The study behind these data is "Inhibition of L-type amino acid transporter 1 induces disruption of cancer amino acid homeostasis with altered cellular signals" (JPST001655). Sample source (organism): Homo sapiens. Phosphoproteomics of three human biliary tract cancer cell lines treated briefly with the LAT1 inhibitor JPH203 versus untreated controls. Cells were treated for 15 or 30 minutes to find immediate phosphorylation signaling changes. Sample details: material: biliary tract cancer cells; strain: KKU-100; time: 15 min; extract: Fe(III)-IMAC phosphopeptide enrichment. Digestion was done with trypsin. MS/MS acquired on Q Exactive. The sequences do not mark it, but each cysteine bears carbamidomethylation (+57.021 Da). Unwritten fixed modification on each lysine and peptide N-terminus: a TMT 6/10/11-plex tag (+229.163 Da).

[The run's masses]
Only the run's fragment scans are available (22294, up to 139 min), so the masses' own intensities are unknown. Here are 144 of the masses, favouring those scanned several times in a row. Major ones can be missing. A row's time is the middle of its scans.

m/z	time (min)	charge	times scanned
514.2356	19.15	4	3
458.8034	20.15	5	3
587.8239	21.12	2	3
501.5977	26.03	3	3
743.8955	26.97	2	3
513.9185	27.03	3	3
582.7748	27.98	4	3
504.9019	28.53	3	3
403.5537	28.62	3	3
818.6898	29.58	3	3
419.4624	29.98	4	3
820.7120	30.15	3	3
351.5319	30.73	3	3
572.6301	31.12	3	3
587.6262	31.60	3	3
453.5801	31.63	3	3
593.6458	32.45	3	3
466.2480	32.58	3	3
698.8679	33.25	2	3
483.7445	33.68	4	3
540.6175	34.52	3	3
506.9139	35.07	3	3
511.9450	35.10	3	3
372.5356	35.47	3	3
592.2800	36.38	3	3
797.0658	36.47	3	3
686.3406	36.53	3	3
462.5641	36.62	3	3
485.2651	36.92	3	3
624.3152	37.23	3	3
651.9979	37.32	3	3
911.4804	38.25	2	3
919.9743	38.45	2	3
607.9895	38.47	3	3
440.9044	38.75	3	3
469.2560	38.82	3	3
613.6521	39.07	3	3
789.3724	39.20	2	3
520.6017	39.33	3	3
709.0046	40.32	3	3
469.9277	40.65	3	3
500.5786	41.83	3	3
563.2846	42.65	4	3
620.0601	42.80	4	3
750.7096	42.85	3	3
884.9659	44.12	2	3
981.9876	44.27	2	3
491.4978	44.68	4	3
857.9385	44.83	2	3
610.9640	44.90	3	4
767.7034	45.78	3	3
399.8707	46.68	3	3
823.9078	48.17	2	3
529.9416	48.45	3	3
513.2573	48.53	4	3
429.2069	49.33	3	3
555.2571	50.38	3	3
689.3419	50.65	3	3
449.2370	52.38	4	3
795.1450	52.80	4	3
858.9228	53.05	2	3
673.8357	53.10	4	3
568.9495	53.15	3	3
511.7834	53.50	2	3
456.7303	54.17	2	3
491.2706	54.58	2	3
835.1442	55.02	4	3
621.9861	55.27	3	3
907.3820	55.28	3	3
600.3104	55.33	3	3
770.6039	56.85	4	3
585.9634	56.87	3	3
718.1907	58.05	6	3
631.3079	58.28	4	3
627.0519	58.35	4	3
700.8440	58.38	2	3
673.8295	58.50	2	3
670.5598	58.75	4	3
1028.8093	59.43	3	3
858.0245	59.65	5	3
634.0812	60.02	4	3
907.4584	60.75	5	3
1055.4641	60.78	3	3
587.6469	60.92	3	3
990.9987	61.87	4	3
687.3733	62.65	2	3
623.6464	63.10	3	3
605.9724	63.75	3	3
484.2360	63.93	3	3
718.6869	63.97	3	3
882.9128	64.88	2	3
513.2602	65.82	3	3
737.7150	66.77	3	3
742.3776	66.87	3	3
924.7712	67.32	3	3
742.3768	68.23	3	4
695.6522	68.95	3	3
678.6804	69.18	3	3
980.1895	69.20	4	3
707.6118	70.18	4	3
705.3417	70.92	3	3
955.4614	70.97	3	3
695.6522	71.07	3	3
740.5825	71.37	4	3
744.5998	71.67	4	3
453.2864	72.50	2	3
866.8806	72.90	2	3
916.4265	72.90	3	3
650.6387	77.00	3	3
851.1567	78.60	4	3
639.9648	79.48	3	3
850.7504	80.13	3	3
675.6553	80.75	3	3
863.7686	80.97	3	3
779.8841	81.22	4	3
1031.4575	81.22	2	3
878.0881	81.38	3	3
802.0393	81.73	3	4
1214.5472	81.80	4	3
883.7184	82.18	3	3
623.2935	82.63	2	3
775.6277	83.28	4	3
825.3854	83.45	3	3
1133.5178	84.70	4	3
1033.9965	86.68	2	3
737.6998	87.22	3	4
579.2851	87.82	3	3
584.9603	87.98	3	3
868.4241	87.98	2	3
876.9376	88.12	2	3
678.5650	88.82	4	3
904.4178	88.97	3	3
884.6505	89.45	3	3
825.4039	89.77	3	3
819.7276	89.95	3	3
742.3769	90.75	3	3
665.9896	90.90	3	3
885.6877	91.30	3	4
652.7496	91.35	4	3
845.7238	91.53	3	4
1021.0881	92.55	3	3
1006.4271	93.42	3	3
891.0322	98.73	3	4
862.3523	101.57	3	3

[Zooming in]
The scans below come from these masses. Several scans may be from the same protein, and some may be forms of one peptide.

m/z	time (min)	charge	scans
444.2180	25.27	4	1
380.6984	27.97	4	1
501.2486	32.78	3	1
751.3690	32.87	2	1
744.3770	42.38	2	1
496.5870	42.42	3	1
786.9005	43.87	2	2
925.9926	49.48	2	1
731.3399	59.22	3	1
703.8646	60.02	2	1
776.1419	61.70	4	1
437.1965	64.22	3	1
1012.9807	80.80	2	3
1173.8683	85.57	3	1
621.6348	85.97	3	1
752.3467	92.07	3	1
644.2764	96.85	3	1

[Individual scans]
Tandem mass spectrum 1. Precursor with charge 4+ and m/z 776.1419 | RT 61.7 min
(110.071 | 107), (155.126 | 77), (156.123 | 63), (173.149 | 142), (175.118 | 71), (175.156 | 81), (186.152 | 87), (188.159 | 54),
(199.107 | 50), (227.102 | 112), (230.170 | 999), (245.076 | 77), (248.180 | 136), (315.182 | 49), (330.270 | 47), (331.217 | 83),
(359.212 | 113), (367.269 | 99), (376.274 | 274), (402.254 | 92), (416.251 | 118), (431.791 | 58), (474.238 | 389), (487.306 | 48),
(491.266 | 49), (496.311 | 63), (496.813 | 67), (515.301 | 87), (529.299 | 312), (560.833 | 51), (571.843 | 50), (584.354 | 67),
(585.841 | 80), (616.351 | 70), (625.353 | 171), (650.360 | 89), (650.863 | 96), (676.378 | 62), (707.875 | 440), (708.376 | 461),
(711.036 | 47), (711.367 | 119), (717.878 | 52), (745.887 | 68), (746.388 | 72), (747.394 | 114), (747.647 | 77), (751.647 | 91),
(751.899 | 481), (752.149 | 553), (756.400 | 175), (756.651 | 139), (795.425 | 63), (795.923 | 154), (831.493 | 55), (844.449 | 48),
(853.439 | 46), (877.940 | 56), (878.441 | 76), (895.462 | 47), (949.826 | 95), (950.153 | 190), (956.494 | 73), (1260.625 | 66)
Peak labels: 230.17: intact tag; 376.27: y1+; 359.21: b1+; 367.27: y2++; 402.25: a2+; 751.65: p-H3PO4++++; 331.22: a1+; 431.79: y3++; 560.83: y6-NH3++
Shortlist: {"EAAS(+79.97)ILQELQVETY(+79.97)GSMEKK": "30%", "EAAS(+79.97)ILQELQVET(+79.97)YGSMEKK": "25%"}

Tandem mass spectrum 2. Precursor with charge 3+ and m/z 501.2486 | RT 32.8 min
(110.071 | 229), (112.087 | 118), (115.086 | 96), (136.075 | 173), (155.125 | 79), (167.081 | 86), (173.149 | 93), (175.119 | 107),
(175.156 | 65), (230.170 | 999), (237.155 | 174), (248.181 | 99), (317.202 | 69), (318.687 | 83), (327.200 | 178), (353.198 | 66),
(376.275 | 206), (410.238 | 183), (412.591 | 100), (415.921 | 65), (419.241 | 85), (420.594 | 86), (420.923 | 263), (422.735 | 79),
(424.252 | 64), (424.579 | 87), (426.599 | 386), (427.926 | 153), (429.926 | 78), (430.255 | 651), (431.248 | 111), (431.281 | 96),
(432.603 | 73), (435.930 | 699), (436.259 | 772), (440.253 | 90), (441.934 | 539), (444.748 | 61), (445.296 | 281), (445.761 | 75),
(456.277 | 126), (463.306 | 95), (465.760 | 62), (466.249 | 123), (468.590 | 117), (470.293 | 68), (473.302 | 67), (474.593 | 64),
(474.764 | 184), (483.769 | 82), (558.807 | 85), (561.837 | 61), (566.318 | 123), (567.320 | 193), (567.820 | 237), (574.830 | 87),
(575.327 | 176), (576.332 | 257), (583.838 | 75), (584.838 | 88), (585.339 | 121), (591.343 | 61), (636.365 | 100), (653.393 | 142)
Peak labels: 230.17: intact tag; 445.30: y2-H3PO4+; 376.28: y1+; 237.16: b2++; 136.08: Y immonium; 456.28: b2-NH3+; 112.09: R-NH3 immonium; 468.59: p-H3PO4+++; 431.25: b5-H3PO4++; 636.37: b3+; 318.69: b3++; 317.20: b1+; 473.30: b2+; 353.20: b4-H3PO4++
Shortlist: {"SRYS(+79.97)RS(+79.97)K": "90%"}

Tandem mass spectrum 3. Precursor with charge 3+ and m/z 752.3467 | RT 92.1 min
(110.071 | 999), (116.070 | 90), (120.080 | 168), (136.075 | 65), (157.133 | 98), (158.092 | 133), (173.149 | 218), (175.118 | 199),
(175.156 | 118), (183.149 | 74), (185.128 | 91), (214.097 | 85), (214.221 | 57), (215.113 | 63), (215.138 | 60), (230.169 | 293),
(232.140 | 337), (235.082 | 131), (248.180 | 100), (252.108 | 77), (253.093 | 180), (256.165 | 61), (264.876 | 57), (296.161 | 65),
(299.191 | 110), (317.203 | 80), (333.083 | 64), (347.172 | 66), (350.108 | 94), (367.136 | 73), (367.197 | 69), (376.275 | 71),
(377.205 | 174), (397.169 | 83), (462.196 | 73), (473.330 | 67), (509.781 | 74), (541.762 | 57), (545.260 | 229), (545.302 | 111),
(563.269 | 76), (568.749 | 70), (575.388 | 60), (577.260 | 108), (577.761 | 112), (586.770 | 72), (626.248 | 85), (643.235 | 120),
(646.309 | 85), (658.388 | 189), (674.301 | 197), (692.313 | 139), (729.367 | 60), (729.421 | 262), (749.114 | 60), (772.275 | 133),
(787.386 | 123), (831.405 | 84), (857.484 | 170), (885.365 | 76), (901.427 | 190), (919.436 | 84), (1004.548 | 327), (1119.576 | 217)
Peak labels: 110.07: H immonium; 232.14: y2+; 1004.55: y9+; 230.17: intact tag; 729.42: y7+; 545.26: b3-H3PO4+; 1119.58: y10+; 175.12: y1+; 674.30: b4-H3PO4+; 901.43: b6-H3PO4+; 658.39: y6+; 253.09: int HD; 857.48: y8+; 120.08: F immonium; 158.09: y1-NH3+; 772.28: b4+; 787.39: b5-H3PO4+; 643.24: b3+; 577.76: b8-H3PO4++ M+1; 545.30: y5+; 577.26: b8-H3PO4++; 157.13: int AL-CO; 185.13: int AL; 626.25: b8++; 397.17: b1+; 252.11: int NH; 885.37: b5+; 462.20: int DFQA; 367.14: int NHD; 347.17: int FQA; 215.11: y2-NH3+; 256.17: int ALA
Shortlist: {"S(+79.97)MDELNHDFQALALEGR": "99%"}

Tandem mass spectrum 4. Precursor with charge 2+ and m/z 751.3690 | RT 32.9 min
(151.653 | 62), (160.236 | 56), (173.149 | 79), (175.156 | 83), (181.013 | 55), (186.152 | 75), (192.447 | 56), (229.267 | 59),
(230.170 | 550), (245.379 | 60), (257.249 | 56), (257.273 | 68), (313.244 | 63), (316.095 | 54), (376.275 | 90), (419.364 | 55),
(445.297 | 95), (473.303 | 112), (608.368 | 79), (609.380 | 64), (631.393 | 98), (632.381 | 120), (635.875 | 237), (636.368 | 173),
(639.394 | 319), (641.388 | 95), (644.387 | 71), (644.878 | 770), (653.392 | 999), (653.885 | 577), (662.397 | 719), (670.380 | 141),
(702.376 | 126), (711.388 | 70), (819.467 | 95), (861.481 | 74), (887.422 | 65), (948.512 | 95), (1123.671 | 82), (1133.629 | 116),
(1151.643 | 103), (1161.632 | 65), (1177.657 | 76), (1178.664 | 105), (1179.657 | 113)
Same neutral mass as scan 2, in a different charge state and at about the same time. Recurring here: that scan's b2+, b3+ and y1+.
Peak labels: 230.17: intact tag; 636.37: b3+; 702.38: p-H3PO4++; 473.30: b2+; 445.30: y2-H3PO4+; 376.28: y1+; 608.37: a3+; 861.48: b5-H3PO4+
Shortlist: {"SRYS(+79.97)RS(+79.97)K": "65%", "SRY(+79.97)SRS(+79.97)K": "15%", "SRY(+79.97)S(+79.97)RSK": "5%"}

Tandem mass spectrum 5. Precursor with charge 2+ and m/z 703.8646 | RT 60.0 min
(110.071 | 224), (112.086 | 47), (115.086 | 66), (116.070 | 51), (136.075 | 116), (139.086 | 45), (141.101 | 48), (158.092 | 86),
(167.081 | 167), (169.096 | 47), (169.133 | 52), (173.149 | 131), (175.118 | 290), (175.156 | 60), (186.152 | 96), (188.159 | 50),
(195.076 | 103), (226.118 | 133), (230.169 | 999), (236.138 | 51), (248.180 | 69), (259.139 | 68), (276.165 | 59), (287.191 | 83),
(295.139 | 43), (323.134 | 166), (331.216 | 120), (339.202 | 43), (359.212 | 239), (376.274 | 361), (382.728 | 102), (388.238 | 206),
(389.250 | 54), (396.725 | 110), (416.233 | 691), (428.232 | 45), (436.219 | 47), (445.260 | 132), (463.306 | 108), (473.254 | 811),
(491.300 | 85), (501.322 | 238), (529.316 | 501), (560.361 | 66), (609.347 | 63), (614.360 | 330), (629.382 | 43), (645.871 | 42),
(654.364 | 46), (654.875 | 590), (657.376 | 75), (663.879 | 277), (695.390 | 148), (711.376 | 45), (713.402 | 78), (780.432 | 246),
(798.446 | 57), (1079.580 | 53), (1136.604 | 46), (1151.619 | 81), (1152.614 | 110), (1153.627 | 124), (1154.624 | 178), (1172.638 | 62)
Peak labels: nothing assigned
Shortlist: none found

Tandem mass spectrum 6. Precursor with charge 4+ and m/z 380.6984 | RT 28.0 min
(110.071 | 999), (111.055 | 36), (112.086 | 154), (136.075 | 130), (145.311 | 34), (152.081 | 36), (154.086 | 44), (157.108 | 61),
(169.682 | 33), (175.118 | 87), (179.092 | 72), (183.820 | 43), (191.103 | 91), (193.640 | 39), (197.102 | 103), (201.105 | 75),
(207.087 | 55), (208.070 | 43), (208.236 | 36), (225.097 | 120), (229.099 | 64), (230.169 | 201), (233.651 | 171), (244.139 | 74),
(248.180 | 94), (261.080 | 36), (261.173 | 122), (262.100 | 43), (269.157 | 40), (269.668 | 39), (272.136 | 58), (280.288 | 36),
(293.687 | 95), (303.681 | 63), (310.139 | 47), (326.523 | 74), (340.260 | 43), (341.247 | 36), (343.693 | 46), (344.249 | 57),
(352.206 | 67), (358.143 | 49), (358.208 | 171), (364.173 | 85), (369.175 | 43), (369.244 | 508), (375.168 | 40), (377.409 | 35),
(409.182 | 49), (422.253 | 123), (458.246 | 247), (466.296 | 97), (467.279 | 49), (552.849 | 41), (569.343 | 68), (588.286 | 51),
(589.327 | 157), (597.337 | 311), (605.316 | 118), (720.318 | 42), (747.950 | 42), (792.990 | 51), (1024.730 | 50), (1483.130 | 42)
Peak labels: 110.07: H immonium; 458.25: b6++; 230.17: intact tag; 589.33: b3-NH3+; 112.09: R-NH3 immonium; 136.08: Y immonium; 191.10: y3++; 175.12: y1+; 364.17: y3-NH3+; 244.14: y2+; 352.21: b4++; 303.68: b3++; 157.11: y1-H2O+; 310.14: int PPD; 343.69: b4-NH3++; 720.32: y6+
Shortlist: {"YGRPPDSHHS(-18.01)R": "90%"}

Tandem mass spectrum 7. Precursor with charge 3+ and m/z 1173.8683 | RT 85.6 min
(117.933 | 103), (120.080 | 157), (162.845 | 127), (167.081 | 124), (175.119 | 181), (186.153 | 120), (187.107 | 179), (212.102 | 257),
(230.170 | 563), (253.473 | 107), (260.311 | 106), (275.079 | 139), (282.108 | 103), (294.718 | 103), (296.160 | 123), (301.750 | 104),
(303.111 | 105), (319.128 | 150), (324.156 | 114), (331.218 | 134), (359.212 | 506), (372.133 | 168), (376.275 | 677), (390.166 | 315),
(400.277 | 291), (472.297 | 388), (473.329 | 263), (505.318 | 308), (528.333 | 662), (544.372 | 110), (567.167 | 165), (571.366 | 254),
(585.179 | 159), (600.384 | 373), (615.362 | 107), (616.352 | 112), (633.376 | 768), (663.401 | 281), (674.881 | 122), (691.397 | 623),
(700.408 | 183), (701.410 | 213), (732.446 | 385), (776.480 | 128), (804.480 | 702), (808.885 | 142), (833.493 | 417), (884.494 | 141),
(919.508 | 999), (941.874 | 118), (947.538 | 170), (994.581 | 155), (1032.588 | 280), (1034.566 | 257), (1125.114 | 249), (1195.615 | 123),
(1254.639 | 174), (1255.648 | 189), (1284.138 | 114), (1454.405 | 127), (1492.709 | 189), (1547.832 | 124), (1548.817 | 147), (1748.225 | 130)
Peak labels: nothing assigned
Shortlist: no reliable match

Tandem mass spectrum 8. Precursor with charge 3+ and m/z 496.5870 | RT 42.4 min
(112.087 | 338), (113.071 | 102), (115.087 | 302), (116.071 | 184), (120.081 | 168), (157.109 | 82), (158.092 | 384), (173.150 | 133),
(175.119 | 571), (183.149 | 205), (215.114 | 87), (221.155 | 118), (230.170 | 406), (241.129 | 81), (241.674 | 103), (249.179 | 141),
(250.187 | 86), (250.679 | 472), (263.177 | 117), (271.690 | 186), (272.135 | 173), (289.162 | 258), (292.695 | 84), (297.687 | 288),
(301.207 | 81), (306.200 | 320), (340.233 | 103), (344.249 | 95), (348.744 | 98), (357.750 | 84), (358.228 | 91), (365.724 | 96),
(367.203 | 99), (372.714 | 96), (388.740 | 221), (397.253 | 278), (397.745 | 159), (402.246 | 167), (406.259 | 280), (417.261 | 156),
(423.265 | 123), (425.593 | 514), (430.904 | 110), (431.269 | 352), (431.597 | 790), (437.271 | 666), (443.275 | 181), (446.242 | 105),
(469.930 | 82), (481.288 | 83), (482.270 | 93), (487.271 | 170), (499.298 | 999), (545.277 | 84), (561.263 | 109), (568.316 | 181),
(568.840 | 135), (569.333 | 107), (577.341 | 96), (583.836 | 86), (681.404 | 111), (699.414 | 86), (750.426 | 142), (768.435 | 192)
Peak labels: 499.30: y5+; 175.12: y1+; 230.17: intact tag; 158.09: y1-NH3+; 112.09: R-NH3 immonium; 306.20: b3-H3PO4++; 289.16: y3+; 271.69: b2++; 568.32: y6-H3PO4+; 272.14: y3-NH3+; 402.25: y4+; 263.18: b2-NH3++; 681.40: y7-H3PO4+; 446.24: b5-H3PO4++; 482.27: y5-NH3+; 215.11: y2-NH3+; 157.11: y1-H2O+
Shortlist: {"RRS(+79.97)LS(+79.97)PLGGR": "99%"}

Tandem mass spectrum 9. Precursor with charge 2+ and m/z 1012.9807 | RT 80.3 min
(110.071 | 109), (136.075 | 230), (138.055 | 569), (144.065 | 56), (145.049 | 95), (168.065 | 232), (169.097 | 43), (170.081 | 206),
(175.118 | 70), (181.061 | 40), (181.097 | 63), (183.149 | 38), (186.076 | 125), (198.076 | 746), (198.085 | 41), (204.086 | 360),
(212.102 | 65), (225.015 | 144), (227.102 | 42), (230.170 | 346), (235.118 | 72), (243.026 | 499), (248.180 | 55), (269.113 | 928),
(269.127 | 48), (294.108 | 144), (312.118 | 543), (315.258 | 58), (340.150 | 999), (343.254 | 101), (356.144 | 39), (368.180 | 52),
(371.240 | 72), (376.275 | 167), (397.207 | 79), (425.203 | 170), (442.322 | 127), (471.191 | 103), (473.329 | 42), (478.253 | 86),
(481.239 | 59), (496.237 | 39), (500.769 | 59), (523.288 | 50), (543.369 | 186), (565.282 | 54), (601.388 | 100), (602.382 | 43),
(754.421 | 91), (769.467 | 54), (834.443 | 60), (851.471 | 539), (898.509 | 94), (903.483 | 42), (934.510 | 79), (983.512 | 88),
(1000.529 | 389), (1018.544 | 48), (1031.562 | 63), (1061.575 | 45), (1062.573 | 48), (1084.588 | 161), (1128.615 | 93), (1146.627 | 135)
Peak labels: 1000.53: b6+; 230.17: intact tag; 136.08: Y immonium; 376.28: y1+; 601.39: y3+; 500.77: b6++; 473.33: y2+
Shortlist: {"RPLPCM(+15.99)T(+79.97)Y(+79.97)QPK": "90%"}

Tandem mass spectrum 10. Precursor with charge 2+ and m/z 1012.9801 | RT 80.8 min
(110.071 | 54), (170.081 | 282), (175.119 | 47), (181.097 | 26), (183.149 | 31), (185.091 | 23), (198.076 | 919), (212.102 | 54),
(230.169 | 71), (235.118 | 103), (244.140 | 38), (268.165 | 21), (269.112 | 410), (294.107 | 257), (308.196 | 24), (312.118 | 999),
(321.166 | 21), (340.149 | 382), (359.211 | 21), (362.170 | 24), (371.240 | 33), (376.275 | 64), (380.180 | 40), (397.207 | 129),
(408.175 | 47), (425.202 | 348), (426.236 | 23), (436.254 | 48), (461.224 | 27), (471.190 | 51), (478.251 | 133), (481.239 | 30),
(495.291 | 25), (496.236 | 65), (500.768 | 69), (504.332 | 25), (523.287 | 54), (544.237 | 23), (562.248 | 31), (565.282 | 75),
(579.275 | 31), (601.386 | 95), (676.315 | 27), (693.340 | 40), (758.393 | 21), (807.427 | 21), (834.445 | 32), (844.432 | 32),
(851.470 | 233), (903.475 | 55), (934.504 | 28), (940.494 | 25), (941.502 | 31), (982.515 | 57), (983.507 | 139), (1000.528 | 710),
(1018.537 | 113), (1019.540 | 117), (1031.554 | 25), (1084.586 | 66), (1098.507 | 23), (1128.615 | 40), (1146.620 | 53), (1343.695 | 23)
The same precursor as scan 9. Recurring here: that scan's b6+, b6++, y1+ and y3+.
Peak labels: 1000.53: b6+; 983.51: b6-NH3+; 601.39: y3+; 230.17: intact tag; 500.77: b6++; 376.28: y1+; 982.52: b6-H2O+
Shortlist: {"RPLPCM(+15.99)T(+79.97)Y(+79.97)QPK": "90%"}

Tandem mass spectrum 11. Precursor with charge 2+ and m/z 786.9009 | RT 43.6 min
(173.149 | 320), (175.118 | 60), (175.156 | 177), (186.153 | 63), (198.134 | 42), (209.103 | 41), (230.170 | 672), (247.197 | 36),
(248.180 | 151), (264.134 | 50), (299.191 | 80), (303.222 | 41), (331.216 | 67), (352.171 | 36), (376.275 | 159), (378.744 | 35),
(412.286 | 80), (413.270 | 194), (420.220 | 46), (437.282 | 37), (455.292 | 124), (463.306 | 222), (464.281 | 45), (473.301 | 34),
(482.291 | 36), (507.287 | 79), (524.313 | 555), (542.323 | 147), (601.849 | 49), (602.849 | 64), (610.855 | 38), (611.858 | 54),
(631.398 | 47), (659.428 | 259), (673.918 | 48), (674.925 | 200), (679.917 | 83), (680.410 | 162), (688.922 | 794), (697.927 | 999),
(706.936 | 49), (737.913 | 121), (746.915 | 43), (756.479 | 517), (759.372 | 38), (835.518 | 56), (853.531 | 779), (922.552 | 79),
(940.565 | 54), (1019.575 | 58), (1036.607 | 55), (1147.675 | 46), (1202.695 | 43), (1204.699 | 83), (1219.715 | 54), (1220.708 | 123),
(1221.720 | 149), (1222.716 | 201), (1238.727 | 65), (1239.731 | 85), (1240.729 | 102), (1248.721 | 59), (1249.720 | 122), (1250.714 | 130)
Peak labels: 853.53: y6+; 230.17: intact tag; 756.48: y5+; 659.43: y4+; 463.31: y2+; 376.28: y1+; 455.29: b2-H3PO4+; 737.91: p-H3PO4++; 922.55: y7-H3PO4+; 835.52: y6-H2O+; 378.74: y5++
Shortlist: {"S(+79.97)RS(+79.97)PPPVSK": "99%"}

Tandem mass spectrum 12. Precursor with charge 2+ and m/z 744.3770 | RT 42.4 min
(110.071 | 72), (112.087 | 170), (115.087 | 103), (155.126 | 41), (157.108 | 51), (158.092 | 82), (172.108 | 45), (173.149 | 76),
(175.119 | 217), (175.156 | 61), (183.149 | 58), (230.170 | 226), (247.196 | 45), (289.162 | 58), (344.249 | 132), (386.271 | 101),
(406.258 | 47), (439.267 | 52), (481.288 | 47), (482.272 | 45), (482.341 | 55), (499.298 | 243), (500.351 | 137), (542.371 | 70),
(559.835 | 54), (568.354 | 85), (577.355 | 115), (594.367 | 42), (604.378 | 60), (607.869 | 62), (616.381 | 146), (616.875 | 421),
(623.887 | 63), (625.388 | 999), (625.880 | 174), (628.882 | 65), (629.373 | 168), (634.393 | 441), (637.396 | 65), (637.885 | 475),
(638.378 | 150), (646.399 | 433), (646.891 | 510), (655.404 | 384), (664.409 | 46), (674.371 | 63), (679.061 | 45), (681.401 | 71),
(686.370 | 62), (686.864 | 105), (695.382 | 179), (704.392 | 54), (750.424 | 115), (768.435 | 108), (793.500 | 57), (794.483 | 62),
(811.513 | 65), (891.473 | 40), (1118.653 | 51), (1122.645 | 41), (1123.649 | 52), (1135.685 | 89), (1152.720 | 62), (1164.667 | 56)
Same neutral mass as scan 8, in a different charge state and at about the same time. The peaks in common include scan 8's y1+, y3+ and y5+.
Peak labels: 499.30: y5+; 230.17: intact tag; 175.12: y1+; 695.38: p-H3PO4++; 112.09: R-NH3 immonium; 386.27: b1+; 158.09: y1-NH3+; 681.40: y7-H3PO4+; 542.37: b2+; 289.16: y3+; 157.11: y1-H2O+; 482.27: y5-NH3+; 891.47: b5-H3PO4+
Shortlist: {"RRS(+79.97)LS(+79.97)PLGGR": "90%"}

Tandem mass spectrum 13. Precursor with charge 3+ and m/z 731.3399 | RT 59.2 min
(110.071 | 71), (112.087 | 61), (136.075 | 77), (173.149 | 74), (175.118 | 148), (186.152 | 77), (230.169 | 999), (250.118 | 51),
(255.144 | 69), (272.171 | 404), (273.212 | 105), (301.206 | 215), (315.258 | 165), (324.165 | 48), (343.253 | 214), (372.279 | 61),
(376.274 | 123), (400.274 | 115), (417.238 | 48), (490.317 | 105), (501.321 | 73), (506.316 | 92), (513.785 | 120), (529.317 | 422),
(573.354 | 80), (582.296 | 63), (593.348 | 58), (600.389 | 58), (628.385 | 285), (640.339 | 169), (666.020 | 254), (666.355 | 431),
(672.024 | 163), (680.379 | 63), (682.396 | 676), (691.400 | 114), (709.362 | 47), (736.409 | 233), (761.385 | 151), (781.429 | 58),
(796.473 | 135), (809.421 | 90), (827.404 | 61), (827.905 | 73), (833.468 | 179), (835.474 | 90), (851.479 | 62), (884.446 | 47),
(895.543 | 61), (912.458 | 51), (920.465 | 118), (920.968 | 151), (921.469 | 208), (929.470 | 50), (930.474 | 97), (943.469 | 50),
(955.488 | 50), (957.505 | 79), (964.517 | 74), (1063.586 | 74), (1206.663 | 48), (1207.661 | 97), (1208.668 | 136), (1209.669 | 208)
Peak labels: 230.17: intact tag; 736.41: y4-H3PO4+; 343.25: b1+; 833.47: y5-H3PO4+; 315.26: a1+; 376.27: y1+; 490.32: y2+; 506.32: b2+; 809.42: b5+; 573.35: y3-H3PO4+; 136.08: Y immonium; 582.30: b8-H3PO4++; 680.38: b4+; 112.09: R-NH3 immonium; 593.35: b3+; 781.43: a5+; 417.24: y5-H3PO4++
Shortlist: {"LYSSEES(+79.97)RPYT(+79.97)NK": "98%"}

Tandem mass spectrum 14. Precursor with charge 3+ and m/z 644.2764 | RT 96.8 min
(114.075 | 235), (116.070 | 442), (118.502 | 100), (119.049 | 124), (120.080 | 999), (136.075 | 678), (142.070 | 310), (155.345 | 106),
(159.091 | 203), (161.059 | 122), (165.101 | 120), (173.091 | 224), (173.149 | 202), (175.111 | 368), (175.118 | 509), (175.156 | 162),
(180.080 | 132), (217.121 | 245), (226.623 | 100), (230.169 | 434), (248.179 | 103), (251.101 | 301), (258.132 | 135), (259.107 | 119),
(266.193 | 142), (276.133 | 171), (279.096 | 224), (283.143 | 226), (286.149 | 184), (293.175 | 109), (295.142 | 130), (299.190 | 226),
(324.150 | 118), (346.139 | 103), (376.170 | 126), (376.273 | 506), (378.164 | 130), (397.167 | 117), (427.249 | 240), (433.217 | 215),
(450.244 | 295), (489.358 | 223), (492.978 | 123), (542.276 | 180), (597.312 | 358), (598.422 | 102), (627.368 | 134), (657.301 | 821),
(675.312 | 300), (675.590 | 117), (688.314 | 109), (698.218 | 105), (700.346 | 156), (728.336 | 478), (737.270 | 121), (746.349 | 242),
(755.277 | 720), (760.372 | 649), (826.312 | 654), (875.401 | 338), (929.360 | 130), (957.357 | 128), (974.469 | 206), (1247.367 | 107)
Peak labels: 120.08: F immonium; 657.30: b4-H3PO4+; 755.28: b4+; 136.08: Y immonium; 826.31: b5+; 760.37: y5+; 175.12: y1+; 728.34: b5-H3PO4+; 230.17: intact tag; 597.31: y4+; 875.40: y6+; 251.10: int DY-CO; 450.24: y3+; 427.25: b2-H3PO4+; 279.10: int DY; 433.22: y3-NH3+; 974.47: y7+; 286.15: y2-NH3+; 542.28: b3-H3PO4+; 276.13: int FQ; 929.36: a6+; 295.14: int FF; 378.16: int VDY; 957.36: b6+; 737.27: b4-H2O+; 397.17: b1+; 346.14: int MVD
Shortlist: {"S(+79.97)QDDAMVDYFFQR": "90%"}

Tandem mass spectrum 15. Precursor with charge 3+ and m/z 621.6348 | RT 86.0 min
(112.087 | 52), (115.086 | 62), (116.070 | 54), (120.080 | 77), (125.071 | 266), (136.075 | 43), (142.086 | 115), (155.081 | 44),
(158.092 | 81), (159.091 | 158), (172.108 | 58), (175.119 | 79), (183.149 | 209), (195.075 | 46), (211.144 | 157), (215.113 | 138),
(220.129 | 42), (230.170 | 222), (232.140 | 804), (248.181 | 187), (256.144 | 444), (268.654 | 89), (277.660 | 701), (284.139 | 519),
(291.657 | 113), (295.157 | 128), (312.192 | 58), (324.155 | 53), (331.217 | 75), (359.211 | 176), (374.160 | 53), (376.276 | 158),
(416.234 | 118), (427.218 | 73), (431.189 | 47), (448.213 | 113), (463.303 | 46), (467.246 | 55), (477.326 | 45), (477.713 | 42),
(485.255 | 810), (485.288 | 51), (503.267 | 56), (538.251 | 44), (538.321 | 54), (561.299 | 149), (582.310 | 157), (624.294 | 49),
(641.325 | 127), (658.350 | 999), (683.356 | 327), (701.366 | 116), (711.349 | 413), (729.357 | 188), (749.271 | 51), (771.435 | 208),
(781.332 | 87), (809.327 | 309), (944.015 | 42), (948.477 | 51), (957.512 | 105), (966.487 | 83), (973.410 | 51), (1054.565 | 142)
Peak labels: 658.35: y6+; 485.26: b3-H3PO4+; 232.14: y2+; 284.14: int PW; 256.14: int PW-CO; 711.35: b5-H3PO4+; 809.33: b5+; 230.17: intact tag; 183.15: int LP-CO; 771.44: y7+; 359.21: b1+; 159.09: W immonium; 211.14: int LP; 582.31: b4-H3PO4+; 561.30: y5+; 1054.57: y9+; 215.11: y2-NH3+; 641.33: y6-NH3+; 416.23: b2+; 448.21: y4+; 957.51: y8+; 781.33: a5+; 158.09: y1-NH3+; 175.12: y1+; 331.22: a1+; 427.22: int PLTD; 312.19: int PLT; 324.16: int PEP; 112.09: R-NH3 immonium; 431.19: y4-NH3+
Shortlist: {"EGS(+79.97)PEPWLPLTDGR": "99%"}

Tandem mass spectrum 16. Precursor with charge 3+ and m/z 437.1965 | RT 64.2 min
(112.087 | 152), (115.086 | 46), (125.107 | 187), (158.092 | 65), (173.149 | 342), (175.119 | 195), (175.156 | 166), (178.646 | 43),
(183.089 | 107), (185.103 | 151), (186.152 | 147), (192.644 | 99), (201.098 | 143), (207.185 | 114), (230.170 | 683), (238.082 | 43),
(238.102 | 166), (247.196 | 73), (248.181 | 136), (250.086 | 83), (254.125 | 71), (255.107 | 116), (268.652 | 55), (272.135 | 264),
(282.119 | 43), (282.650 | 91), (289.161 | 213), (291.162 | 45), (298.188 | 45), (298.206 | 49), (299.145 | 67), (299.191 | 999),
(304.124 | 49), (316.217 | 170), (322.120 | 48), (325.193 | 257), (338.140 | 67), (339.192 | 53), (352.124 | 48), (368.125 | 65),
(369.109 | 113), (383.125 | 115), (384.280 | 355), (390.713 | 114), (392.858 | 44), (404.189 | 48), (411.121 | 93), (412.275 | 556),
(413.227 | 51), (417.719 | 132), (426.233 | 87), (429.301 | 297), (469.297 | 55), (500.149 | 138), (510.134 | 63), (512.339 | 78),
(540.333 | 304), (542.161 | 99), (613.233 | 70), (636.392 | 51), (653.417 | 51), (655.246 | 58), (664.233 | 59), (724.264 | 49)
Peak labels: nothing assigned
Shortlist: not identified

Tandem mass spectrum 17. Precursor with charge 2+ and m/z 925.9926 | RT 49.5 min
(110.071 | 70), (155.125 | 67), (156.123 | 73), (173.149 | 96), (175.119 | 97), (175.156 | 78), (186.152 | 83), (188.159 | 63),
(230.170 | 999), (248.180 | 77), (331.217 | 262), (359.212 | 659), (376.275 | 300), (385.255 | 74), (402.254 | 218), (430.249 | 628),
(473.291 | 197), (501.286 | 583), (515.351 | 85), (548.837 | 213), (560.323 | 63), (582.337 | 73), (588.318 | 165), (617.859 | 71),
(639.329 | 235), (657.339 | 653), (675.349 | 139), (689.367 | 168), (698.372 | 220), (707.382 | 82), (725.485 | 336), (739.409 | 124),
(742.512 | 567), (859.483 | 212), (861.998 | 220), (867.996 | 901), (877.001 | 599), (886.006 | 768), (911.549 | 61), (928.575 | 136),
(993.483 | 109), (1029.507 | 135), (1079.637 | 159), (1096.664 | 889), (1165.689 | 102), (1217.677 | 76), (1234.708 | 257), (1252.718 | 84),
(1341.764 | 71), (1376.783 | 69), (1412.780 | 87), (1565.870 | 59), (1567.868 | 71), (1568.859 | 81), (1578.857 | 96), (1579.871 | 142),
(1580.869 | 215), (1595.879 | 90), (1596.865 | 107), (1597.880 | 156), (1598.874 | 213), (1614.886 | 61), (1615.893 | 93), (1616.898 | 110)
Peak labels: 230.17: intact tag; 1096.66: y8+; 359.21: b1+; 657.34: b5-H3PO4+; 430.25: b2+; 877.00: p-H3PO4++; 501.29: b3+; 742.51: y4+; 725.49: y4-NH3+; 376.28: y1+; 331.22: a1+; 402.25: a2+; 548.84: y8++; 473.29: a3+; 689.37: b12-H3PO4++; 588.32: b4+; 1079.64: y8-NH3+; 928.58: y6+; 1165.69: y9-H3PO4+; 515.35: y2-NH3+; 1252.72: y10-H3PO4+; 560.32: a4+; 911.55: y6-NH3+
Shortlist: {"EAASS(+79.97)PAGEPLRK": "99%"}

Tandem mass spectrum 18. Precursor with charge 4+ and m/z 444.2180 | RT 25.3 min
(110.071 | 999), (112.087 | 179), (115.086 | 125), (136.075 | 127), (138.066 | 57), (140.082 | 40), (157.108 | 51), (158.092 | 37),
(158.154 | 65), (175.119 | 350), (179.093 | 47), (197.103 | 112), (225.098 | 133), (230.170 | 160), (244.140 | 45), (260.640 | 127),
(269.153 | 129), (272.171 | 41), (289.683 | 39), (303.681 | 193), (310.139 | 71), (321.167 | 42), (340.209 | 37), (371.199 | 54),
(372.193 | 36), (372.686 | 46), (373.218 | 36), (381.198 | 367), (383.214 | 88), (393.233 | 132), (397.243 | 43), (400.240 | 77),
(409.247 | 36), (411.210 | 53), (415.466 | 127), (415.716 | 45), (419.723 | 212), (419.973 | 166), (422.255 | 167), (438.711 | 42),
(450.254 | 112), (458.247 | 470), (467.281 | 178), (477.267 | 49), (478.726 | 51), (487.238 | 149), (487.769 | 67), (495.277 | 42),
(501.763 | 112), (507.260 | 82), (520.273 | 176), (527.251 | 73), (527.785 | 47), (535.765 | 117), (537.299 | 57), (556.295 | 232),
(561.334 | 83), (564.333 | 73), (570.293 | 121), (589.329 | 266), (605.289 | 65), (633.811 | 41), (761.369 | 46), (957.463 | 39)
Against scan 6, this peptide measures about 254.08 Da heavier. Shared peaks include that scan's b3++, b6++ and y1+.
Peak labels: 110.07: H immonium; 458.25: b6++; 381.20: y6-H3PO4++; 175.12: y1+; 589.33: b3-NH3+; 419.72: p-H3PO4++++; 303.68: b3++; 112.09: R-NH3 immonium; 422.26: a2+; 419.97: p-H3PO4++++ M+1; 230.17: intact tag; 487.24: y8-H3PO4++; 225.10: int SH; 393.23: b1+; 269.15: y4-H3PO4++; 136.08: Y immonium; 570.29: b8++; 535.77: y9-H3PO4++; 197.10: int SH-CO; 501.76: b7++; 450.25: b2+; 400.24: y3-H3PO4+; 310.14: int PPD; 537.30: y4-H3PO4+; 157.11: y1-H2O+; 438.71: y7-H3PO4++; 158.09: y1-NH3+
Shortlist: {"YGRPPDSHHS(+79.97)RR": "99%"}

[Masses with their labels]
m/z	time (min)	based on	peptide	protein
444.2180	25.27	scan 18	YGRPPDSHHS(+79.97)RR	SRSF2
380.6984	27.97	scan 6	YGRPPDSHHS(-18.01)R	SRSF2
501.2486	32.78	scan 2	SRYS(+79.97)RS(+79.97)K	SRSF2
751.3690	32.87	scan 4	SRYS(+79.97)RS(+79.97)K (site uncertain)	SRSF2
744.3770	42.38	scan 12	RRS(+79.97)LS(+79.97)PLGGR	CDK13
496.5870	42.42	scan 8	RRS(+79.97)LS(+79.97)PLGGR	CDK13
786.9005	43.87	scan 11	S(+79.97)RS(+79.97)PPPVSK	SRSF2
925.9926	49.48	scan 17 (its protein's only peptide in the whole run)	EAASS(+79.97)PAGEPLRK	SIRT1 (rests on one peptide)
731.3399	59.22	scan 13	LYSSEES(+79.97)RPYT(+79.97)NK	CDK13
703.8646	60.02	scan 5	unknown	-
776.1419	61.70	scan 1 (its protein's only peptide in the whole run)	EAAS(+79.97)ILQELQVETY(+79.97)GSMEKK (only a guess)	PSMD12, if the peptide is right (rests on one peptide)
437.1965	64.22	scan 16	unknown	-
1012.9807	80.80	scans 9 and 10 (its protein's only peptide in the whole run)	RPLPCM(+15.99)T(+79.97)Y(+79.97)QPK	FER1L5 (rests on one peptide)
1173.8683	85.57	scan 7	unknown	-
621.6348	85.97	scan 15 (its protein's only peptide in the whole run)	EGS(+79.97)PEPWLPLTDGR	PLEKHN1 (rests on one peptide)
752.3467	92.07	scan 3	S(+79.97)MDELNHDFQALALEGR	PUM1
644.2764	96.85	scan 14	S(+79.97)QDDAMVDYFFQR	PUM1

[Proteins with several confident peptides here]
- Scans 2, 4, 6, 11 and 18: 4 peptides of Serine/arginine-rich splicing factor 2 (SRSF2, Q01130). These scans cover residues 92-103, 142-148 and 189-197 of its 221 residues.
- Scans 3 and 14: 2 peptides of Pumilio homolog 1 (PUM1, Q14671). These scans cover residues 75-87 and 124-140 of its 1186 residues.
- Scans 8, 12 and 13: 2 peptides of Cyclin-dependent kinase 13 (CDK13, Q14004). These scans cover residues 313-322 and 861-873 of its 1512 residues.